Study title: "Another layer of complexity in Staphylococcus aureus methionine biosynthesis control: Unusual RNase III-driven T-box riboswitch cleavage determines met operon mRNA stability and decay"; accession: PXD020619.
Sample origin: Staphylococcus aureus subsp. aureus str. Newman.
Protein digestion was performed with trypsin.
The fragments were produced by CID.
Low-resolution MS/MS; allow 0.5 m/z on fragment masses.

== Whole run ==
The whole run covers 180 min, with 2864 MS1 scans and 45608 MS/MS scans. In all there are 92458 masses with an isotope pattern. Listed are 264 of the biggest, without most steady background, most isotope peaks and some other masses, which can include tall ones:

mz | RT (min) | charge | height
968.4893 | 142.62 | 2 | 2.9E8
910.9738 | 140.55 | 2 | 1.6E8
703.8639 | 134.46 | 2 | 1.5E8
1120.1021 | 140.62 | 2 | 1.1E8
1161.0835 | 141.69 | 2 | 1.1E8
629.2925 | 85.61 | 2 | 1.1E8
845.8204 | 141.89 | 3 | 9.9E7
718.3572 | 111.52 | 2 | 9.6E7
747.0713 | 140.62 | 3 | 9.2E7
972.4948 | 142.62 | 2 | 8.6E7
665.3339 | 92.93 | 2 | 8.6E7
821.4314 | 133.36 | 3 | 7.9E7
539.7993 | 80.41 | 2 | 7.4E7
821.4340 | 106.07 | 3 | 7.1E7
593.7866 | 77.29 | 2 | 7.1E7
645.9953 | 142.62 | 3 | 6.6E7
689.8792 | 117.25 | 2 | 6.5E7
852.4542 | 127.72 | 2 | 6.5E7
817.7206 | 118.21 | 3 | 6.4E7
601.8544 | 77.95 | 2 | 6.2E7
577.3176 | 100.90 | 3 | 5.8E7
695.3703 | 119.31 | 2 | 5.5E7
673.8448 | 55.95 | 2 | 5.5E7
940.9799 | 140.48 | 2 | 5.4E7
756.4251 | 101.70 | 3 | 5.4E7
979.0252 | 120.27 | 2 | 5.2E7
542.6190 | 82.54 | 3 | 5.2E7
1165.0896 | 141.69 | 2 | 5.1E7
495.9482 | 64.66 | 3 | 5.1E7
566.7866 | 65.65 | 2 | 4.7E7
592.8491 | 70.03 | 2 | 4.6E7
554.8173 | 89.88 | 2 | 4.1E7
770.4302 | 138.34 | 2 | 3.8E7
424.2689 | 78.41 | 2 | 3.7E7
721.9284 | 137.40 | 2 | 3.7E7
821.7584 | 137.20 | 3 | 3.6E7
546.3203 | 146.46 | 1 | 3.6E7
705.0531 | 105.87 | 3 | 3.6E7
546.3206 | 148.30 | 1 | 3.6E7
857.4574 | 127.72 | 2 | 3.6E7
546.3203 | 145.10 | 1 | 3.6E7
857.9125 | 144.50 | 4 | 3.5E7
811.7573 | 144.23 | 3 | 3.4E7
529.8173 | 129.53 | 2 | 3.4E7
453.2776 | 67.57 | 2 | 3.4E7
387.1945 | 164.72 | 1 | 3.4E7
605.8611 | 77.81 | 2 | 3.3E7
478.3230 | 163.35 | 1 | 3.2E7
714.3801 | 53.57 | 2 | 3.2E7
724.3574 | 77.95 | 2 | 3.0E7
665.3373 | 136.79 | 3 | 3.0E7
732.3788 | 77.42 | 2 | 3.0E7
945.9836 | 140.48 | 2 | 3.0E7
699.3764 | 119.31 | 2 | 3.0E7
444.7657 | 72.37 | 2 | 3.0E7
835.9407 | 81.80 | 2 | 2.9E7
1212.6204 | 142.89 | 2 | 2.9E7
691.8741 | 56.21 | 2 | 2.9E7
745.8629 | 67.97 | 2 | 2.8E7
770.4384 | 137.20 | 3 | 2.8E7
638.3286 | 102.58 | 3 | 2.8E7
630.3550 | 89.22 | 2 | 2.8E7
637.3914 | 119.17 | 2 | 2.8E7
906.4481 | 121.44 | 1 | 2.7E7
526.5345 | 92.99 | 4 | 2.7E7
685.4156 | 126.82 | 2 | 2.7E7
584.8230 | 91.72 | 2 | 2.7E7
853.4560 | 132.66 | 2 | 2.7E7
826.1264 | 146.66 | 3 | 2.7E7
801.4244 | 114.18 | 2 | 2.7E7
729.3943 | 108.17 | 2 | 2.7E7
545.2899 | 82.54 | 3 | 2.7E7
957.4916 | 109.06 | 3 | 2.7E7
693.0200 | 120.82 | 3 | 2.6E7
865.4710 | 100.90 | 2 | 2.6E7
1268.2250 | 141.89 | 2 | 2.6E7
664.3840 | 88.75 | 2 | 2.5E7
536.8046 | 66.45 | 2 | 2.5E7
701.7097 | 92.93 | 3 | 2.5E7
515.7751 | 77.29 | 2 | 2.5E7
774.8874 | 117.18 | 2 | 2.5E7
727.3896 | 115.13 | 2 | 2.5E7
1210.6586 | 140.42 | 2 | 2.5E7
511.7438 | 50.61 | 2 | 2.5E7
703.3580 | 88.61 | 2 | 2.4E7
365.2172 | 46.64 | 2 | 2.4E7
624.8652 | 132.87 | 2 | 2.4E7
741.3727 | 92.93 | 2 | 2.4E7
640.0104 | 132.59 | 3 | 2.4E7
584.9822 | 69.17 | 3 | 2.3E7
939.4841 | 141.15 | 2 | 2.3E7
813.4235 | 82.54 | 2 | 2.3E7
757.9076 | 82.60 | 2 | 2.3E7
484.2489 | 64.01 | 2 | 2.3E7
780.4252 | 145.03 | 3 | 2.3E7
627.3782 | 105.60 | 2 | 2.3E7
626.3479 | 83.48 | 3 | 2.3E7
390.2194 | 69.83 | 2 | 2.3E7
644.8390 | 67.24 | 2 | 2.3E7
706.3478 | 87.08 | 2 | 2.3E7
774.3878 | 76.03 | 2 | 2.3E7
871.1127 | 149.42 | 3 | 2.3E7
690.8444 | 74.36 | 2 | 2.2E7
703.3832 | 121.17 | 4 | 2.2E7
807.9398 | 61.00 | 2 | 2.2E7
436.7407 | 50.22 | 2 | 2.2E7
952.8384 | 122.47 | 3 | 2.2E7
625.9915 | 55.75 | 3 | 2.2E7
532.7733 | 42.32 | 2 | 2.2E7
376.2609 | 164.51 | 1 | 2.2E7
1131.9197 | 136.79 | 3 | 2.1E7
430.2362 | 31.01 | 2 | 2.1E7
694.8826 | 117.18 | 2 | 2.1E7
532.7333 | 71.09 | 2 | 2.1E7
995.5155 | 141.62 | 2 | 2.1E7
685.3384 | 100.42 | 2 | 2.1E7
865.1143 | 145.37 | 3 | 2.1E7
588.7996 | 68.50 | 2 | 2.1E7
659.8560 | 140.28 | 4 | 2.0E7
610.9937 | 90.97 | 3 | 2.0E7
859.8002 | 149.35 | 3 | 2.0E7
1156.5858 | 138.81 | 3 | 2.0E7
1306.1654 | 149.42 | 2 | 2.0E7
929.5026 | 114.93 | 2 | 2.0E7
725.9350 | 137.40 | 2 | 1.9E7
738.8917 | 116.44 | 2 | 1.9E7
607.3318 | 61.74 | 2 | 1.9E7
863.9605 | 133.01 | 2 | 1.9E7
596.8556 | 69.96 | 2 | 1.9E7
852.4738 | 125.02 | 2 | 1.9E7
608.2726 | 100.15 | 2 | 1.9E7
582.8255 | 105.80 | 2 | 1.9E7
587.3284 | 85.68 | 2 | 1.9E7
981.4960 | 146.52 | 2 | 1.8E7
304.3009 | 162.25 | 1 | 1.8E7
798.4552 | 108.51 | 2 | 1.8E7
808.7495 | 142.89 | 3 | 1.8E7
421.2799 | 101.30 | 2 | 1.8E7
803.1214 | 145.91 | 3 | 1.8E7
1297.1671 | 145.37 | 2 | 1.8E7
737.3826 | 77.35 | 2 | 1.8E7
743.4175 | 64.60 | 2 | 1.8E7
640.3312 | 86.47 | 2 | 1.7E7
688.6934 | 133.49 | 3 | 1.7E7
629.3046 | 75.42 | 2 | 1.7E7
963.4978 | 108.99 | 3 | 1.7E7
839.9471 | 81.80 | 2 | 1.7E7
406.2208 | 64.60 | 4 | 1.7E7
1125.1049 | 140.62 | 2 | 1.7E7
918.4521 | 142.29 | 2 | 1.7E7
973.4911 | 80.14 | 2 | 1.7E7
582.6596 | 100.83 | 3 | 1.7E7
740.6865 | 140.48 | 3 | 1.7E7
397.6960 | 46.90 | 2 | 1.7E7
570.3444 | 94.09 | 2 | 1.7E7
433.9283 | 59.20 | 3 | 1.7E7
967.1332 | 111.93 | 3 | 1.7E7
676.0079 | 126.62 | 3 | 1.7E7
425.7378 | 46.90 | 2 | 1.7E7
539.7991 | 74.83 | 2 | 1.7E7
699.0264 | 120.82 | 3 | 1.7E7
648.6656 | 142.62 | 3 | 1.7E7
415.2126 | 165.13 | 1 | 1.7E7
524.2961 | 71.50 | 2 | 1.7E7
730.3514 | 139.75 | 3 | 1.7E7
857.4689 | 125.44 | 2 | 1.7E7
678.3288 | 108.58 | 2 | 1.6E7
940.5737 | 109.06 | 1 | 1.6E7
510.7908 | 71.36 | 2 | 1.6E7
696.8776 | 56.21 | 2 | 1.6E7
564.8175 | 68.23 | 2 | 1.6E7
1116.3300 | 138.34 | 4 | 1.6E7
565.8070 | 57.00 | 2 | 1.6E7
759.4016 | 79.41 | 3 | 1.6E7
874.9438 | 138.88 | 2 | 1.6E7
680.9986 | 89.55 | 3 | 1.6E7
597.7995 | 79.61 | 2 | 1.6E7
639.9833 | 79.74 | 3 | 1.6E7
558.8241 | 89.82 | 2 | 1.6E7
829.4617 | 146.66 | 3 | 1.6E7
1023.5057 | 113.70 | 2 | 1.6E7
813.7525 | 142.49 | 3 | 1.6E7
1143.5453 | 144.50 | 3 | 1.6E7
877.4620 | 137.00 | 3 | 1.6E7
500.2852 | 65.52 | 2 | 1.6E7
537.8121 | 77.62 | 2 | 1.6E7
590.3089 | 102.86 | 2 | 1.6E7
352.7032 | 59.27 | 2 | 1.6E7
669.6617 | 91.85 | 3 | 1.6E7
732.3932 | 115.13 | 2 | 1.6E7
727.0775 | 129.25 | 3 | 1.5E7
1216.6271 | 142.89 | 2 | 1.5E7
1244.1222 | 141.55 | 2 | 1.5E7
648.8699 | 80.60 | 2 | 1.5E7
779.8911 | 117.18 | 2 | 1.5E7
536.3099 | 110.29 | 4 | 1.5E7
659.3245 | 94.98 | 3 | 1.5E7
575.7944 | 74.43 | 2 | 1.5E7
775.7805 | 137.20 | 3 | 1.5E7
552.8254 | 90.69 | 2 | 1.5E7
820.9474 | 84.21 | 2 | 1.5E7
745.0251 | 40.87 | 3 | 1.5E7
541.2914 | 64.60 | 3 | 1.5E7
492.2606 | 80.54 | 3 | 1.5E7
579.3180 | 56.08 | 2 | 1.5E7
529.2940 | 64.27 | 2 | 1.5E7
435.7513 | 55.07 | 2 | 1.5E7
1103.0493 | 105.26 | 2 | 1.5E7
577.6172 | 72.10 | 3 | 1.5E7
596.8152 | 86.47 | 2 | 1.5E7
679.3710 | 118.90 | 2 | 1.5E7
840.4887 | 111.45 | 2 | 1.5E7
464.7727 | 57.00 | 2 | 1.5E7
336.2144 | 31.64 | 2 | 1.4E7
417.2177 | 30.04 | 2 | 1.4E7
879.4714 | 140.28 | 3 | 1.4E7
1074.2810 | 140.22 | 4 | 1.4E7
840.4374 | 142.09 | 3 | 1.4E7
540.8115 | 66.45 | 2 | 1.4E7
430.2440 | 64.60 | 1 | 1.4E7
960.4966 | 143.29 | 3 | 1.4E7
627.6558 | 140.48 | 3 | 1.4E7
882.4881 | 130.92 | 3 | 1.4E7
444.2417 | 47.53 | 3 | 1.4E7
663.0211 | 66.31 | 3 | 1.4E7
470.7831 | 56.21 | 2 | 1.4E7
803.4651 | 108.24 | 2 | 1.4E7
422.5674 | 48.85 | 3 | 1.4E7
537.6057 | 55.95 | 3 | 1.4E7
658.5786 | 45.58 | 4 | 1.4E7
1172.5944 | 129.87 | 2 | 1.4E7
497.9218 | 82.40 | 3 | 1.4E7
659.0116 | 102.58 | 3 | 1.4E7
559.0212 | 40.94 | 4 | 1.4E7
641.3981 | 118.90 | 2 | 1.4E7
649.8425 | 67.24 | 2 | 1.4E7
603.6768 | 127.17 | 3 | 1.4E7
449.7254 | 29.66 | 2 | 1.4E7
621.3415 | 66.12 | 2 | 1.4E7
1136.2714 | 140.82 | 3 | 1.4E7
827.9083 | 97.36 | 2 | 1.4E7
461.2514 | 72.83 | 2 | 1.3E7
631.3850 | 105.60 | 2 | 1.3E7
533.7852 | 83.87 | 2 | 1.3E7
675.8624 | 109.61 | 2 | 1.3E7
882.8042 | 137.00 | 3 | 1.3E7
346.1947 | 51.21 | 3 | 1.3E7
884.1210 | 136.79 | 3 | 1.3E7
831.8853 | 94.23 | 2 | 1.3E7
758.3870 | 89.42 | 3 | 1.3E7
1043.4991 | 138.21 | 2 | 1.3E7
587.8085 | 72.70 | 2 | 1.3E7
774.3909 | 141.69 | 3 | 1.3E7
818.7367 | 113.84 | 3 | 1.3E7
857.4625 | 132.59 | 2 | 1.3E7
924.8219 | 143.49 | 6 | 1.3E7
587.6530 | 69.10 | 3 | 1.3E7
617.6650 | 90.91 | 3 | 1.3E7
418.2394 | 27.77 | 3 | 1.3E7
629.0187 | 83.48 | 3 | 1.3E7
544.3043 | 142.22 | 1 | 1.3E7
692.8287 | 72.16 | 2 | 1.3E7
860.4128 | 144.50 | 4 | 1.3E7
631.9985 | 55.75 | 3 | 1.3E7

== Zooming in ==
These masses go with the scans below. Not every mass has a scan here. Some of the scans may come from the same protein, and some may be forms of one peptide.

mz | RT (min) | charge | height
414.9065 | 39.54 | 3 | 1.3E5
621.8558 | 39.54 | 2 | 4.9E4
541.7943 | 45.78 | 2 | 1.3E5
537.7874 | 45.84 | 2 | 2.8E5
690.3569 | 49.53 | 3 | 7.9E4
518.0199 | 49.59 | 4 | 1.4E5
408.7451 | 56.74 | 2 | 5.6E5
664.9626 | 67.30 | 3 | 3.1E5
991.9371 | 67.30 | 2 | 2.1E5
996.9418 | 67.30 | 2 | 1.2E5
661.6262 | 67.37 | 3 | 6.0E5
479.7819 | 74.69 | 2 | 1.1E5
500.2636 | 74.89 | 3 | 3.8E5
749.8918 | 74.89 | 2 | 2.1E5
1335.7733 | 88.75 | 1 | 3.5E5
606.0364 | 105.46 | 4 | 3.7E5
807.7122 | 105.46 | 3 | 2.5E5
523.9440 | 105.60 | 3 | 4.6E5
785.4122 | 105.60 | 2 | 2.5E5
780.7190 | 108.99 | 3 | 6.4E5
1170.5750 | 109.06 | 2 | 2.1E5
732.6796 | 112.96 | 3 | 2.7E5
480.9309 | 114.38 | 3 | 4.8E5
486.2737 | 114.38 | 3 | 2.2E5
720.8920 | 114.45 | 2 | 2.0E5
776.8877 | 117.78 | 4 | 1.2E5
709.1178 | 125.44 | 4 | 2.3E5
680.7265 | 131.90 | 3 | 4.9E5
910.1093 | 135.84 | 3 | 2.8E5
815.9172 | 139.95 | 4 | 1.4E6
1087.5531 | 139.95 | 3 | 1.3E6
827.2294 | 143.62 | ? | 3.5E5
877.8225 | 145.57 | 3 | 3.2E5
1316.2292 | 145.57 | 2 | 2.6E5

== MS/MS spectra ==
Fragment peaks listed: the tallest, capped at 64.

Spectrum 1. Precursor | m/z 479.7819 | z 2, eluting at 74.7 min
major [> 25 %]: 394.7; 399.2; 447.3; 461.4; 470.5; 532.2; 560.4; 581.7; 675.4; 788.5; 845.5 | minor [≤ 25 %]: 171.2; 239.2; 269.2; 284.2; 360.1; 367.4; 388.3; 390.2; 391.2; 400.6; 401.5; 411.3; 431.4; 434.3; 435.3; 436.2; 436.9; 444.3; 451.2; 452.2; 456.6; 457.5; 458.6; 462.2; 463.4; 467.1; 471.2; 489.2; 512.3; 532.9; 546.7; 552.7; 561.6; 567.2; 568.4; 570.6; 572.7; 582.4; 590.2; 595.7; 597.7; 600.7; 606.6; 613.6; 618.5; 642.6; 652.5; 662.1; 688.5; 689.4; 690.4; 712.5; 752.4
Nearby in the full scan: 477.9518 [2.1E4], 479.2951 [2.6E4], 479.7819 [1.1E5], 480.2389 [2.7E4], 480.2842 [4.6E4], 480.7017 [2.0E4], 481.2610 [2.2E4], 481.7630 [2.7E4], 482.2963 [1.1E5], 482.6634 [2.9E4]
What each peak is: y3 = 360.1, y4 = 447.3, y5 = 560.4, y6 = 675.4, y7 = 788.5, y7^2 = 394.7, y8 = 845.5, b2 = 171.2, b3 = 284.2, b4 = 399.2, b5 = 512.3, prec-H2O^2 = 470.5
Suggested sequence: IGLDISNVK (confidence 99%)

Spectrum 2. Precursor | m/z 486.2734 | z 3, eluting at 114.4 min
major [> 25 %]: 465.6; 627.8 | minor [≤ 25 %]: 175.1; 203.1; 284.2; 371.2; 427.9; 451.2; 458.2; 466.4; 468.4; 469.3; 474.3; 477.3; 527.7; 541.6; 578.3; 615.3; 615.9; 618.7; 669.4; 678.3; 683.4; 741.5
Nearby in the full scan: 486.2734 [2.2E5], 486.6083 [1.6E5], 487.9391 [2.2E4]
What each peak is: y10^2 = 578.3, y11^2 = 627.8, y12^2 = 678.3, b2 = 203.1
Suggested sequence: TTVTSLIGDMFK[+8.0142]K[+8.0142] (confidence 99%)

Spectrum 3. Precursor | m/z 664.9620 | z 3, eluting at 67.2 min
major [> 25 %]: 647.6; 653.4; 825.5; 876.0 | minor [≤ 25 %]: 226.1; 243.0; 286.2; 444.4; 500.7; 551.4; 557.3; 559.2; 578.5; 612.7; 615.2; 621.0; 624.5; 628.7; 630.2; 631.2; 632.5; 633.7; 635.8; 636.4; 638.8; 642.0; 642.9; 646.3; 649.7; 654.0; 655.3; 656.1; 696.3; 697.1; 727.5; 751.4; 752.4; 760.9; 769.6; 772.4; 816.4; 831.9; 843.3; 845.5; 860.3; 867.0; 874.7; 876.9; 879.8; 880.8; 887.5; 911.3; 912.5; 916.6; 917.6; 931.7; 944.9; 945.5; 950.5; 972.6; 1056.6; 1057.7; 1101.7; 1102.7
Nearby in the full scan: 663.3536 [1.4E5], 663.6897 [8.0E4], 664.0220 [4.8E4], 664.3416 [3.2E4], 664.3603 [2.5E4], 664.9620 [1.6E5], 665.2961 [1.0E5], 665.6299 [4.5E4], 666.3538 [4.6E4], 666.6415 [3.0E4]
What each peak is: y6 = 887.5, y6^2 = 444.4, y7^2 = 500.7, y8^2 = 557.3, y9^2 = 638.8, y10^2 = 696.3, y11^2 = 760.9, y12^2 = 825.5, y13^2 = 876.0, b2 = 243.0, b12^2 = 772.4, y13-H2O^2 = 867.0
Suggested sequence: NQTEEDYLIC[+57.0215]NYHQR[+10.0083] (confidence 99%)

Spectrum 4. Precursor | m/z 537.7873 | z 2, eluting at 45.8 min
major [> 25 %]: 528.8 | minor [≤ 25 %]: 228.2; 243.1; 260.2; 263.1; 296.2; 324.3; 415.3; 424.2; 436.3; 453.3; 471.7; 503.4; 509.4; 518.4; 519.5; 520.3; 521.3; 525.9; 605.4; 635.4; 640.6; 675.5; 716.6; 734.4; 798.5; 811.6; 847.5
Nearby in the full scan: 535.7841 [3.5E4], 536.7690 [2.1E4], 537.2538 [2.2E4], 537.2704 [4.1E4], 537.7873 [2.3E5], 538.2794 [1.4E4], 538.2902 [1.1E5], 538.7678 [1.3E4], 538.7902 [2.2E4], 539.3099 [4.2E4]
What each peak is: y4 = 518.4, y5 = 605.4, y6 = 734.4, y7 = 847.5, y7^2 = 424.2, b3-NH3 = 324.3, b4-NH3 = 453.3, prec-H2O^2 = 528.8
Suggested sequence: QVIESEELK (confidence 99%)

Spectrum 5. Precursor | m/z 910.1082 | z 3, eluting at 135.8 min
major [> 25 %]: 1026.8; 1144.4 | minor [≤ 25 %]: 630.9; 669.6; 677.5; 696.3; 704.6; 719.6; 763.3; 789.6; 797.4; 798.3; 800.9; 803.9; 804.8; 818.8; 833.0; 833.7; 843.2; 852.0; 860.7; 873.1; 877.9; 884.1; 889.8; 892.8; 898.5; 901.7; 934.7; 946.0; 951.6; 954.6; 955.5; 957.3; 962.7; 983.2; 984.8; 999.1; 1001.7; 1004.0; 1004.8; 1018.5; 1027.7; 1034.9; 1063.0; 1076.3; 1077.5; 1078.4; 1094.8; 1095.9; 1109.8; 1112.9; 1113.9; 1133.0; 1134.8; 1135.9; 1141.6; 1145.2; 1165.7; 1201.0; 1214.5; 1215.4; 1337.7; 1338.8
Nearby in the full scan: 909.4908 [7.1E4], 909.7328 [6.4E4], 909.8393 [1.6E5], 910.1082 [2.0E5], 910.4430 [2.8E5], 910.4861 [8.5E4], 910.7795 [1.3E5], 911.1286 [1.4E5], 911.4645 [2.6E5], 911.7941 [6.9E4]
What each peak is: y17^2 = 983.2, y18^2 = 1026.8, y19^2 = 1076.3
Suggested sequence: WDYLVSPNPYSTSIFQNAFHVSR (confidence 90%)

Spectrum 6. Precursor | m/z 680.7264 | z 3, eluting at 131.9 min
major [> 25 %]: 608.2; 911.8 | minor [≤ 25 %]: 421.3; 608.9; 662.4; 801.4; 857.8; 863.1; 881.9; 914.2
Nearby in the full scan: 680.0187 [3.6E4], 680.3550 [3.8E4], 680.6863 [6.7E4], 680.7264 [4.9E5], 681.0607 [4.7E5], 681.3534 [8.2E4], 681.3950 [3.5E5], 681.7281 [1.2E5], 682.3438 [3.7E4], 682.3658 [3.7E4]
What each peak is: y7 = 801.4, y15^2 = 863.1, y16^2 = 911.8, y16^3 = 608.2
Suggested sequence: FAPPLIITKEELDLALEK (confidence 60%) / something unlisted (confidence 40%)

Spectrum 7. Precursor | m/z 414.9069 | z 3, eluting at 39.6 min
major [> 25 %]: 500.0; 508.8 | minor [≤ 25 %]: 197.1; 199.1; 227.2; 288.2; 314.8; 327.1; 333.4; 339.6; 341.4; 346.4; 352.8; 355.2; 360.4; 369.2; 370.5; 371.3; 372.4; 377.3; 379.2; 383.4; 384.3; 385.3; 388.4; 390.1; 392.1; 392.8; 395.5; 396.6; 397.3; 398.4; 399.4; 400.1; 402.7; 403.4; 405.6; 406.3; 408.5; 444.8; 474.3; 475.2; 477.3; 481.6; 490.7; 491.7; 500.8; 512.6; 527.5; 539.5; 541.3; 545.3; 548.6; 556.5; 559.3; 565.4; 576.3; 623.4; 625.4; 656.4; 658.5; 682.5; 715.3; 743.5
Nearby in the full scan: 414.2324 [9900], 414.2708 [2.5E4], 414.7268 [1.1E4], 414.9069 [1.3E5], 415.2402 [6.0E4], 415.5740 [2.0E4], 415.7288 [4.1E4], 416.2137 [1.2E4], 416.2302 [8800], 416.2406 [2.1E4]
What each peak is: y6^2 = 352.8, y8^2 = 444.8, y9^2 = 508.8, y10^2 = 565.4, b2 = 227.2, b3 = 355.2, y9-H2O^2 = 500.0, a2 = 199.1
Suggested sequence: IIQALKDQADK (confidence 99%)

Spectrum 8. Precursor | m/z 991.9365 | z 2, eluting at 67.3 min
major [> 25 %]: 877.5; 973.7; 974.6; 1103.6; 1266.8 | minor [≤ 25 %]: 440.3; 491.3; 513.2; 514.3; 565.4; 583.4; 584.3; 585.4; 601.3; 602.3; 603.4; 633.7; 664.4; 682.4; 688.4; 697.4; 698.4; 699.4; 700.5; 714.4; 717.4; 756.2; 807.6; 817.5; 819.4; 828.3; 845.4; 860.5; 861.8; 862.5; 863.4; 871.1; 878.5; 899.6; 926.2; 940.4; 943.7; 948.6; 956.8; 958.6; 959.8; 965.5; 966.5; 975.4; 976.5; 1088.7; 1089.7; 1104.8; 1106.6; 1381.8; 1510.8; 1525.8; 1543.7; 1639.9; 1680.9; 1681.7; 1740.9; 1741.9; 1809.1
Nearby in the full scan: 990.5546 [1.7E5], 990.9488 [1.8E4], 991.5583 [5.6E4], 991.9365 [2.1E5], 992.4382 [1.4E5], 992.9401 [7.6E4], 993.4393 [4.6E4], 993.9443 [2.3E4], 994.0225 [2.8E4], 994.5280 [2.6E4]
Against scan 3, the neutral mass is about 10.01 Da lighter. Moved by the same mass, divided by the ion's charge: that scan's y6 to 877.5, y11^2 to 756.2, y13^2 to 871.1.
What each peak is: y3 = 440.3, y4 = 603.4, y6 = 877.5, y8 = 1103.6, y9 = 1266.8, y10 = 1381.8, y11 = 1510.8, y11^2 = 756.2, y12 = 1639.9, y13 = 1740.9, y13^2 = 871.1, b5 = 602.3, b9 = 1106.6, b12 = 1543.7, b13 = 1680.9, y6-NH3 = 860.5, b7-NH3 = 863.4, b8-NH3 = 976.5, b9-H2O = 1088.7, b9-NH3 = 1089.7, b12-H2O = 1525.8, a8 = 965.5, b6 or y5 = 717.4, y6 13C = 878.5, y8 13C = 1104.8, y13 13C = 1741.9
Suggested sequence: NQTEEDYLIC[+57.0215]NYHQR (confidence 99%)

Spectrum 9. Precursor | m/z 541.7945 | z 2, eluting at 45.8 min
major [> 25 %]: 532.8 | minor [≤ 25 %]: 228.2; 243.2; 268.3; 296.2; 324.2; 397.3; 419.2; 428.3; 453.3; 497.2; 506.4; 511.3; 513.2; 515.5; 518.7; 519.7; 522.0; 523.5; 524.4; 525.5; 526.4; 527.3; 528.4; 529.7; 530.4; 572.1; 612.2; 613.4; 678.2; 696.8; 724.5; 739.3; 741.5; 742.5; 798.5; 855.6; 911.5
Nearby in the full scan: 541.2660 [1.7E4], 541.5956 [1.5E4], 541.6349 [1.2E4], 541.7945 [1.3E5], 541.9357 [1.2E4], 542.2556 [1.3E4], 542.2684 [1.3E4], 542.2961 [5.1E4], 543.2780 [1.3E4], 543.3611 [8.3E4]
Relative to scan 4, the neutral mass is about 8.01 Da heavier. Shifted by that mass, divided by the ion's charge: scan 4's y4 to 526.4, y5 to 613.4, y6 to 742.5, y7 to 855.6, y7^2 to 428.3.
What each peak is: y4 = 526.4, y5 = 613.4, y6 = 742.5, y7 = 855.6, y7^2 = 428.3, y6-H2O = 724.5, b3-NH3 = 324.2, b4-NH3 = 453.3, prec-H2O^2 = 532.8, y4 13C = 527.3
Suggested sequence: QVIESEELK[+8.0142] (confidence 99%)

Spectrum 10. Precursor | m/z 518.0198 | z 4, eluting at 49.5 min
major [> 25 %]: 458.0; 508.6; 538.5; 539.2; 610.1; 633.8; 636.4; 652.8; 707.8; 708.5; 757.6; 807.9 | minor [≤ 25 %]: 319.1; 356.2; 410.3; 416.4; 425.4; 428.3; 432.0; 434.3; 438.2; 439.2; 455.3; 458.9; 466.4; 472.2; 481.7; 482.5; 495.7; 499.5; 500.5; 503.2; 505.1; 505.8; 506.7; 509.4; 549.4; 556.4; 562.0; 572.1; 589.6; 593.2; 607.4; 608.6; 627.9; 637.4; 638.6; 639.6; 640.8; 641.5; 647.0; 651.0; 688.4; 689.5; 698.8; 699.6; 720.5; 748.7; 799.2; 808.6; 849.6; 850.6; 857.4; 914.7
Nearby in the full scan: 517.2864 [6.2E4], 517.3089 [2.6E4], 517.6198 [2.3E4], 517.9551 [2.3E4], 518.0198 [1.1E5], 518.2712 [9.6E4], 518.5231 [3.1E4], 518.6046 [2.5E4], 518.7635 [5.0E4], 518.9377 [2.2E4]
What each peak is: y4 = 434.3, y5 = 549.4, y12^2 = 651.0, y13^2 = 707.8, y14^2 = 757.6, y15^2 = 807.9, y16^2 = 857.4, y17^2 = 914.7, y18^3 = 633.8, y19^3 = 652.8, b4 = 356.2, b5 = 455.3
Suggested sequence: LGANVTVNDGK[+8.0142]DLSQDAHAK[+8.0142] (confidence 99%)

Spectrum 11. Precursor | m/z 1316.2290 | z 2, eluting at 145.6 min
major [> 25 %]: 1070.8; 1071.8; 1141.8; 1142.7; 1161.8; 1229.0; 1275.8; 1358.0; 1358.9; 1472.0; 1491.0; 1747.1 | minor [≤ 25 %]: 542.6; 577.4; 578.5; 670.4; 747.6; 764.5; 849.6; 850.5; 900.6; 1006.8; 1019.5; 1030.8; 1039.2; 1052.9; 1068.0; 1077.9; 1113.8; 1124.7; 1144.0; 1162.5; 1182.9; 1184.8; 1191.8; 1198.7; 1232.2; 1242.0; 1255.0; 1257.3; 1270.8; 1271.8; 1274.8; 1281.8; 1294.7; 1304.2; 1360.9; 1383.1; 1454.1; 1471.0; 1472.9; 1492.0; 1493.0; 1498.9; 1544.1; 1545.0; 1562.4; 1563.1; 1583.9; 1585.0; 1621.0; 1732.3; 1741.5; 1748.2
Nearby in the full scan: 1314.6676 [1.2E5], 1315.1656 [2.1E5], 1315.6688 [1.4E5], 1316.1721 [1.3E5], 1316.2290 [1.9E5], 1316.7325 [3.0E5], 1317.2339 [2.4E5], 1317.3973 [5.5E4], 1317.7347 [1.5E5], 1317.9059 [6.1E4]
What each peak is: y6 = 577.4, y8 = 747.6, y11 = 1070.8, y12 = 1141.8, y13 = 1270.8, y14 = 1358.0, y15 = 1471.0, y16 = 1583.9, y17 = 1747.1, b10 = 1161.8, b11 = 1274.8, b13 = 1491.0, y12-NH3 = 1124.7, y11 13C = 1071.8, y12 13C = 1142.7, y13 13C = 1271.8, b13 13C = 1492.0, y16 13C = 1585.0, y17 13C = 1748.2
Suggested sequence: ILTEVELSYLISEAPIIAVTGTNGK (confidence 90%)

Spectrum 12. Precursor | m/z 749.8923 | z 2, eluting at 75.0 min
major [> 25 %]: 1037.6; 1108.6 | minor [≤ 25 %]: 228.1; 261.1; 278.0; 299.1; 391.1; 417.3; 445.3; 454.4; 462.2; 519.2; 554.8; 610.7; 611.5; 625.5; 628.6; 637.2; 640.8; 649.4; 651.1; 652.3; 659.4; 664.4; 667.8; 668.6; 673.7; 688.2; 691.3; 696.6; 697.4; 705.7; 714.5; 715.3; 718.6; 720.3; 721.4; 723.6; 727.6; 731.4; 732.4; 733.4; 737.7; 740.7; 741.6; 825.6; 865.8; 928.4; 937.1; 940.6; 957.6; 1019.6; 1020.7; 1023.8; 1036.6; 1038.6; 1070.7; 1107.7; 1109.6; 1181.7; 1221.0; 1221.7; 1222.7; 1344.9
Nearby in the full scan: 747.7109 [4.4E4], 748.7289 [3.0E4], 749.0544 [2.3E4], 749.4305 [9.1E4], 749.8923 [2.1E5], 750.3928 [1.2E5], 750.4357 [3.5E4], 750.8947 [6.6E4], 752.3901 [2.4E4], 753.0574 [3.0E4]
What each peak is: y3 = 454.4, y5 = 696.6, y6 = 825.6, y7 = 940.6, y8 = 1037.6, y8^2 = 519.2, y9 = 1108.6, y10 = 1221.7, y10^2 = 611.5, b2 = 278.0, b3 = 391.1, b4 = 462.2, b10 = 1181.7, y8-H2O = 1019.6, b2-NH3 = 261.1, b4-NH3 = 445.3, prec-H2O^2 = 740.7, y8 13C = 1038.6, y9 13C = 1109.6, y10 13C = 1222.7
Suggested sequence: YNLAPDELEK[+8.0142]YK[+8.0142] (confidence 99%)

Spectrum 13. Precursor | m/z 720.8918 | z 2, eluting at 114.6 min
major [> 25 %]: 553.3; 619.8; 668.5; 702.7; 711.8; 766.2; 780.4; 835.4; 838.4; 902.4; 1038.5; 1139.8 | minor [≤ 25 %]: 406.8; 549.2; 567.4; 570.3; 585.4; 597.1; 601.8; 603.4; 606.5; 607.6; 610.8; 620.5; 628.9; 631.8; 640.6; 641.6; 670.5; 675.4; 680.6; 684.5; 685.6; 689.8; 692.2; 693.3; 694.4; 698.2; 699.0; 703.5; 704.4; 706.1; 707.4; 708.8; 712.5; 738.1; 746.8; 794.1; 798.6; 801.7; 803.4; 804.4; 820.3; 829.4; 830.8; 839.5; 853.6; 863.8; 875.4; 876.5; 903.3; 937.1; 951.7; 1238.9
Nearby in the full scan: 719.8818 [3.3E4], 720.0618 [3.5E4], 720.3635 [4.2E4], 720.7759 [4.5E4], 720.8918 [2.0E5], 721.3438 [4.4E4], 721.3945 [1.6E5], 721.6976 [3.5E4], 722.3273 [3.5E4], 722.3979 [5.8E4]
What each peak is: y4 = 553.3, y5 = 668.5, y7 = 838.4, y8 = 951.7, y9 = 1038.5, y10 = 1139.8, y11 = 1238.9, y11^2 = 619.8, y12^2 = 670.5, b6 = 603.4, b6-H2O = 585.4, y7 13C = 839.5
Suggested sequence: TTVTSLIGDMFKK (confidence 99%)

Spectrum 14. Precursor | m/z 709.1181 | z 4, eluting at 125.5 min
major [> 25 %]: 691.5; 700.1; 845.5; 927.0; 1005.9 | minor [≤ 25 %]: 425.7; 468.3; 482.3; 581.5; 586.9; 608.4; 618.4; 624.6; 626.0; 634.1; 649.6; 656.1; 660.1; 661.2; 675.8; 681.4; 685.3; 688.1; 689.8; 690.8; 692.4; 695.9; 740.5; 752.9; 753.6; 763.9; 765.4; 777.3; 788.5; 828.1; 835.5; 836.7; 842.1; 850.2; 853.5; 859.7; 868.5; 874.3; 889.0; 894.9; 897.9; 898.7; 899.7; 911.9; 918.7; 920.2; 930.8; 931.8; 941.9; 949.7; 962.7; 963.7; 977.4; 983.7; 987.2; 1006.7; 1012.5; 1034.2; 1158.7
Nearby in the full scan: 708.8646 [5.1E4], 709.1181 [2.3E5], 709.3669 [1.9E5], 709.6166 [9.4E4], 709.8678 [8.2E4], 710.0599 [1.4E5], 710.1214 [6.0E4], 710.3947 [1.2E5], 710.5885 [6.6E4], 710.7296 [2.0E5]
What each peak is: nothing assigned
Suggested sequence: no peptide assigned

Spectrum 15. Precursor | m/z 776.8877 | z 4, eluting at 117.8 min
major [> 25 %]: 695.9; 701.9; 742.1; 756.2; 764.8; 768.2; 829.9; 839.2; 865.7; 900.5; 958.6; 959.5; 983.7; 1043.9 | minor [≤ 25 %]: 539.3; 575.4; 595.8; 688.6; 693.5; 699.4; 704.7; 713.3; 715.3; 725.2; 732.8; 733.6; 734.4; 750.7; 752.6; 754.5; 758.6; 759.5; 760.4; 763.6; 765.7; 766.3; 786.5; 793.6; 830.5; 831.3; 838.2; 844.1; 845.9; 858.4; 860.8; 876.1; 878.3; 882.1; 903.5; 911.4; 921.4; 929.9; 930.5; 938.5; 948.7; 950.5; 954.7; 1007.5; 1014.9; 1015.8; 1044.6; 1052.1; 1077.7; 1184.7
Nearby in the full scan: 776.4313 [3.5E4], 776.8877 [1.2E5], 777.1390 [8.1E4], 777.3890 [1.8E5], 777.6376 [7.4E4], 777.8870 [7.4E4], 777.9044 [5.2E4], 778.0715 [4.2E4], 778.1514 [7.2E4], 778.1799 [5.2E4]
What each peak is: nothing assigned
Suggested sequence: no confident match

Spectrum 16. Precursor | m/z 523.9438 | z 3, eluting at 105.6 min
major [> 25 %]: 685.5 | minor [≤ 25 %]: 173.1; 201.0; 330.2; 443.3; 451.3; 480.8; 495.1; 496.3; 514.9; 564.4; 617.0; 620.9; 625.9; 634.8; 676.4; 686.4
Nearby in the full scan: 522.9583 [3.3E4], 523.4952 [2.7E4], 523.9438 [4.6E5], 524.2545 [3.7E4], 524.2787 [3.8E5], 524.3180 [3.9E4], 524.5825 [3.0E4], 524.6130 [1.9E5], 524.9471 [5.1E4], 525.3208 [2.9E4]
What each peak is: y9^2 = 564.4, y10^2 = 620.9, y11^2 = 685.5, b2 = 201.0, b3 = 330.2, b4 = 443.3, y11-H2O^2 = 676.4, a2 = 173.1
Suggested sequence: SLELGDYFKEQLK (confidence 90%)

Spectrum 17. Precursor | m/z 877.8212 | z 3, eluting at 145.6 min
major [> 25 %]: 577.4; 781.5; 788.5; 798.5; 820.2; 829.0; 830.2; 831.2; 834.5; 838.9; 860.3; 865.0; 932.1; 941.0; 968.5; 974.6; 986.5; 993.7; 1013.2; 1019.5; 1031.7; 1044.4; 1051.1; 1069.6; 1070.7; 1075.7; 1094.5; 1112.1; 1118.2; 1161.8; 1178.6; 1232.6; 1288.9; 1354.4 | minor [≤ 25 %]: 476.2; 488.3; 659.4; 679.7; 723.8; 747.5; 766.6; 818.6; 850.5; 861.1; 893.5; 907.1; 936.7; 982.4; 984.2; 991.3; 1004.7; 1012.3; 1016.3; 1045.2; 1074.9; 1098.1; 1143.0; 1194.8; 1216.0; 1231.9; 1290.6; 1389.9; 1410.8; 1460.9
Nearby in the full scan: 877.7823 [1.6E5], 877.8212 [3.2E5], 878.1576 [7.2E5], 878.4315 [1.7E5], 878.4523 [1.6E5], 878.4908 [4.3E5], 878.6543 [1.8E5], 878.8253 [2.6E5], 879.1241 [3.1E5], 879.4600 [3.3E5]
The same neutral mass as scan 11, in a different charge state and at about the same time. Shared peaks include scan 11's b10, y6 and y8.
What each peak is: y5 = 476.2, y6 = 577.4, y8 = 747.5, y9 = 860.3, y14^2 = 679.7, b7 = 798.5, b10 = 1161.8, b14^2 = 781.5, b15^2 = 830.2, y7-NH3 = 659.4, b20-H2O^2 = 1069.6, b21-H2O^2 = 1098.1
Suggested sequence: ILTEVELSYLISEAPIIAVTGTNGK (confidence 90%)

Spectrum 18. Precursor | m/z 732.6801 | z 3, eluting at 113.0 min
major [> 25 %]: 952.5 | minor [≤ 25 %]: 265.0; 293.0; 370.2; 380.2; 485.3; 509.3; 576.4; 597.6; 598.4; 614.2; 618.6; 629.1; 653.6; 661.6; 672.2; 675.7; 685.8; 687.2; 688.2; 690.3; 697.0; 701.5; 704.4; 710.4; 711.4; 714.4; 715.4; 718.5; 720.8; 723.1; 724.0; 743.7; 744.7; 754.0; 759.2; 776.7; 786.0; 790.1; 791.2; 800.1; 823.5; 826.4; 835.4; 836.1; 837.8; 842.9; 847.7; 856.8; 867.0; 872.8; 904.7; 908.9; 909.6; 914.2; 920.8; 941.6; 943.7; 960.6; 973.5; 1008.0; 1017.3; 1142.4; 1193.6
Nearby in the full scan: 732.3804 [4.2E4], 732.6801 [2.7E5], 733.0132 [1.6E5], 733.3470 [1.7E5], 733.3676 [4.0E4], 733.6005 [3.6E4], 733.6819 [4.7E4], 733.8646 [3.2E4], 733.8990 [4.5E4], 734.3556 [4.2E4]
What each peak is: y3 = 370.2, y4 = 485.3, y5 = 598.4, y6 = 711.4, y7 = 826.4, y8 = 941.6, y12^2 = 697.0, y13^2 = 754.0, y14^2 = 835.4, y15^2 = 908.9, y16^2 = 952.5, b2 = 293.0, b3 = 380.2, b5 = 690.3, b9 = 1142.4, b11^2 = 685.8, b13^2 = 800.1, y16-H2O^2 = 943.7, b4-H2O = 509.3
Suggested sequence: YESFYNSDK[+8.0142]LDDILDQGR[+10.0083] (confidence 99%)

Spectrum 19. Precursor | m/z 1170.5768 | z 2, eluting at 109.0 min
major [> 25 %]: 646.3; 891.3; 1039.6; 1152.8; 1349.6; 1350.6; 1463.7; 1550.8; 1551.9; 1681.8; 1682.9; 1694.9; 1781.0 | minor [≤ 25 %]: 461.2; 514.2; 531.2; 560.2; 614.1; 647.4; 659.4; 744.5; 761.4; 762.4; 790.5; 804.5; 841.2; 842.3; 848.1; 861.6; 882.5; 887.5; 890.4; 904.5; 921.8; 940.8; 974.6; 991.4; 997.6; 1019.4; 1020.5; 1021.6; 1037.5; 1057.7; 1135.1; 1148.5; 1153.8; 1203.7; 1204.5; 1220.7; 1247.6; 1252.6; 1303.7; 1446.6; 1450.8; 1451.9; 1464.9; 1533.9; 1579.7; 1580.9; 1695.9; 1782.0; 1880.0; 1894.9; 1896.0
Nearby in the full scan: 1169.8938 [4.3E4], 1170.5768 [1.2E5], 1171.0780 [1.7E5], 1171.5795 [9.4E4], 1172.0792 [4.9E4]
What each peak is: y6 = 646.3, y7 = 761.4, y8 = 890.4, y9 = 1037.5, y11 = 1252.6, y12 = 1349.6, y13 = 1463.7, y14 = 1550.8, y15 = 1681.8, y16 = 1781.0, y16^2 = 891.3, y17 = 1880.0, y17^2 = 940.8, b4 = 461.2, b5 = 560.2, b6 = 659.4, b7 = 790.5, b9 = 991.4, b12 = 1303.7, b13 = 1450.8, b14 = 1579.7, b15 = 1694.9, b15^2 = 848.1, b17 = 1894.9, y9-H2O = 1019.4, y13-NH3 = 1446.6, y14-NH3 = 1533.9, b9-NH3 = 974.6, y12 13C = 1350.6, b13 13C = 1451.9, y13 13C = 1464.9, y14 13C = 1551.9, b14 13C = 1580.9, y15 13C = 1682.9, b15 13C = 1695.9, y16 13C = 1782.0, b17 13C = 1896.0
Suggested sequence: FAELVVMSNPSKFEDAEDIAK (confidence 99%)

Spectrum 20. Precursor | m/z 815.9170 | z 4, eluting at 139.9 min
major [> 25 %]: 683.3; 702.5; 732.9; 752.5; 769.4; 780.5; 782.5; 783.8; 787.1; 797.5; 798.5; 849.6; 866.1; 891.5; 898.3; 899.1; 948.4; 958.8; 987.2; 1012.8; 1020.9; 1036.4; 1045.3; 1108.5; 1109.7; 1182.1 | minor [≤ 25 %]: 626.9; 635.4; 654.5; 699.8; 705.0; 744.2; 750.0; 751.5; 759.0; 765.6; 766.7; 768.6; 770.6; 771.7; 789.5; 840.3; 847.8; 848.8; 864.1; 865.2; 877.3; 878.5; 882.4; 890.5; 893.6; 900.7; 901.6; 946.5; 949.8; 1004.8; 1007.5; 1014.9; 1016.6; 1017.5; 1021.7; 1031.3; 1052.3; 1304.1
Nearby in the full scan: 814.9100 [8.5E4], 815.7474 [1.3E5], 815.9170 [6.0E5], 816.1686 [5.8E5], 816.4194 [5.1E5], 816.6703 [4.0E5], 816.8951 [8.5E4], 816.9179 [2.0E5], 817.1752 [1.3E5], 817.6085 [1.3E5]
What each peak is: y6 = 654.5, y8 = 898.3, y14^2 = 783.8, y15^2 = 849.6, y16^2 = 899.1, y27^3 = 1020.9, b13^2 = 732.9, b14^2 = 782.5, b16^2 = 891.5, b20^2 = 1108.5, b21^2 = 1182.1, b23^2 = 1304.1, b27^3 = 1012.8, b11^2 or y17-H2O^3 = 626.9, b12^2 or y12^2 = 683.3, b7-H2O or y7-H2O = 751.5, y7-NH3 or b7-NH3 = 752.5, y7 or b7 = 769.4, y17^2 or b17^2 = 948.4
Suggested sequence: SINIDPEK[+8.0142]FAELVVMSNPSK[+8.0142]FEDAEDIAK[+8.0142] (confidence 99%)

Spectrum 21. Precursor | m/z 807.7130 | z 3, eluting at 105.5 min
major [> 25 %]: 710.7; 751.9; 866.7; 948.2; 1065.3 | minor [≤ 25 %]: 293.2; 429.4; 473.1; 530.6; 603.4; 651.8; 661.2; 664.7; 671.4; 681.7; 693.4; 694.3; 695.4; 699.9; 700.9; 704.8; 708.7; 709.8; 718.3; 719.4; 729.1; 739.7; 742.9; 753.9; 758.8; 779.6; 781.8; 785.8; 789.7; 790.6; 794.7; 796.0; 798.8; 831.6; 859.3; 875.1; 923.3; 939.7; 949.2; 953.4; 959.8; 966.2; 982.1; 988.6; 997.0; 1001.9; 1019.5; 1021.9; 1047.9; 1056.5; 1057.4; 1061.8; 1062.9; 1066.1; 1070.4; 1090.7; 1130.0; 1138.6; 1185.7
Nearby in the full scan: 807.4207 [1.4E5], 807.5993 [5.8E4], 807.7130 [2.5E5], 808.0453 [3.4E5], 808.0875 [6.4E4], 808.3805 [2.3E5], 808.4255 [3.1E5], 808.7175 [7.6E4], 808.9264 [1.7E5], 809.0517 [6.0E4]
Relative to scan 18, this peptide measures about 225.10 Da heavier. Recurring here: scan 18's b2. Moved by the same mass, divided by the ion's charge: scan 18's y13^2 to 866.7 (y15^2 here), y14^2 to 948.2 (y16^2 here), y15^2 to 1021.9 (y17^2 here), y16^2 to 1065.3 (y18^2 here).
What each peak is: y5 = 603.4, y6 = 718.3, y7 = 831.6, y9^2 = 530.6, y12^2 = 708.7, y15^2 = 866.7, y16^2 = 948.2, y17^2 = 1021.9, y18^2 = 1065.3, y18^3 = 710.7, b2 = 293.2, b12^2 = 739.7, b13^2 = 796.0, y17^3 or b11^2 = 681.7, y6 13C = 719.4
Suggested sequence: YESFYNSDKLDDILDQGRDK (confidence 99%)

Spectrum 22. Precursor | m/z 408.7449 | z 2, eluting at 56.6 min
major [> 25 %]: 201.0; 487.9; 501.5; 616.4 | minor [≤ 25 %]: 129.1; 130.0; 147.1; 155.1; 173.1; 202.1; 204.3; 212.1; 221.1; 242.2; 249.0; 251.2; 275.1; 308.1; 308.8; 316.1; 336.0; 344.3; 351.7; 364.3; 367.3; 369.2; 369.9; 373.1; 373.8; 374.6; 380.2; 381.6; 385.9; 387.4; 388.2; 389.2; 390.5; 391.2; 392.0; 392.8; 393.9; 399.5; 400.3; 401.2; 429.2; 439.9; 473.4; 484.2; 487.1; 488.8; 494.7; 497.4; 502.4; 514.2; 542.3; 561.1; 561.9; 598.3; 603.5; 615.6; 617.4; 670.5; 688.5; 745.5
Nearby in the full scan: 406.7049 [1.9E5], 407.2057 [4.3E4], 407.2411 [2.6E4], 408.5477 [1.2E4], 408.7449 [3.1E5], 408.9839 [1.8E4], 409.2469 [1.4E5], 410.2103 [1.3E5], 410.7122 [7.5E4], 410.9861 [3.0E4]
What each peak is: y1 = 147.1, y3 = 388.2, y4 = 501.5, b3 = 316.1, b4 = 429.2, y1-H2O = 129.1, y3 13C = 389.2, y4 13C = 502.4
Suggested sequence: EEGLKLK (confidence 60%) / GEEILKK (confidence 15%) / something unlisted (confidence 25%)

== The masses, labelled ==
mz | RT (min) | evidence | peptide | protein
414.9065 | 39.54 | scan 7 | IIQALKDQADK | rocD2
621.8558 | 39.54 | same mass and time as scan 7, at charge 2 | IIQALKDQADK | rocD2
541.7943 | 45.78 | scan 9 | QVIESEELK[+8.0142] | murD
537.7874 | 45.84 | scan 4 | QVIESEELK | murD
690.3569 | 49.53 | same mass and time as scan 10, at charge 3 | LGANVTVNDGK[+8.0142]DLSQDAHAK[+8.0142] | murD
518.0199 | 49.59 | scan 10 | LGANVTVNDGK[+8.0142]DLSQDAHAK[+8.0142] | murD
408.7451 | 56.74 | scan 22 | EEGLKLK (uncertain) | -
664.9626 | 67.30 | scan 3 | NQTEEDYLIC[+57.0215]NYHQR[+10.0083] | murD
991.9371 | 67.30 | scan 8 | NQTEEDYLIC[+57.0215]NYHQR | murD
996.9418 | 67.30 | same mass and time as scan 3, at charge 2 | NQTEEDYLIC[+57.0215]NYHQR[+10.0083] | murD
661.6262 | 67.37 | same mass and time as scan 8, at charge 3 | NQTEEDYLIC[+57.0215]NYHQR | murD
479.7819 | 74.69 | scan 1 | IGLDISNVK | Uncharacterized protein (A0A0H3K6J0)
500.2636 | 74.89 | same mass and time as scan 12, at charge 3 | YNLAPDELEK[+8.0142]YK[+8.0142] | SAV0387
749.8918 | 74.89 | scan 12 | YNLAPDELEK[+8.0142]YK[+8.0142] | SAV0387
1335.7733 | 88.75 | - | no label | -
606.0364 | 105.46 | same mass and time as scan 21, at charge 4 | YESFYNSDKLDDILDQGRDK | trpS
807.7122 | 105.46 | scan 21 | YESFYNSDKLDDILDQGRDK | trpS
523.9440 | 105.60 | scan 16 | SLELGDYFKEQLK | rocD2
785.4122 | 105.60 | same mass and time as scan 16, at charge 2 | SLELGDYFKEQLK | rocD2
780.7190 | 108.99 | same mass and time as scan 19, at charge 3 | FAELVVMSNPSKFEDAEDIAK | Uncharacterized protein (A0A0H3KG60)
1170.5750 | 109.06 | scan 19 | FAELVVMSNPSKFEDAEDIAK | Uncharacterized protein (A0A0H3KG60)
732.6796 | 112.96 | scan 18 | YESFYNSDK[+8.0142]LDDILDQGR[+10.0083] | trpS
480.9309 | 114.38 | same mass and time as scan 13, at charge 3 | TTVTSLIGDMFKK | murD
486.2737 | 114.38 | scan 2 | TTVTSLIGDMFK[+8.0142]K[+8.0142] | murD
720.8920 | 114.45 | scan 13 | TTVTSLIGDMFKK | murD
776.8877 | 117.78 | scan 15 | no label | -
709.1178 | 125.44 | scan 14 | no label | -
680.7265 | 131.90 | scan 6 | FAPPLIITKEELDLALEK (uncertain) | rocD2, if the peptide is right
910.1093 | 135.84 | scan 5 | WDYLVSPNPYSTSIFQNAFHVSR | Uncharacterized protein (A0A0H3K6J0)
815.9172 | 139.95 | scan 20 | SINIDPEK[+8.0142]FAELVVMSNPSK[+8.0142]FEDAEDIAK[+8.0142] | Uncharacterized protein (A0A0H3KG60)
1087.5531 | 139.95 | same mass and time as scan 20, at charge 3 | SINIDPEK[+8.0142]FAELVVMSNPSK[+8.0142]FEDAEDIAK[+8.0142] | Uncharacterized protein (A0A0H3KG60)
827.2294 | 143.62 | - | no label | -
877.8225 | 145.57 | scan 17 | ILTEVELSYLISEAPIIAVTGTNGK | murD
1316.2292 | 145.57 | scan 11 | ILTEVELSYLISEAPIIAVTGTNGK | murD

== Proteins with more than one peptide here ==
- Scans 1 and 5: 2 peptides of Uncharacterized protein (NWMN_0188, A0A0H3K6J0). These scans cover residues 126-134 and 154-176 of its 389 residues.
- Scans 2, 3, 4, 8, 9, 10, 11, 13 and 17: 5 peptides of UDP-N-acetylmuramoylalanine--D-glutamate ligase (murD, A6QG83). These scans cover residues 31-50, 98-135 and 212-235 of its 449 residues.
- Scans 7 and 16: 2 peptides of Ornithine aminotransferase 2 (rocD2, P60297). These scans cover residues 61-71 and 312-324 of its 396 residues. Scan 6 may belong here too.
- Scans 18 and 21: 2 peptides of Tryptophan--tRNA ligase (trpS, P67592). These scans cover residues 288-307 of its 329 residues.
- Scans 19 and 20: 2 peptides of Uncharacterized protein (NWMN_1196, A0A0H3KG60). These scans cover residues 2-30 of its 71 residues.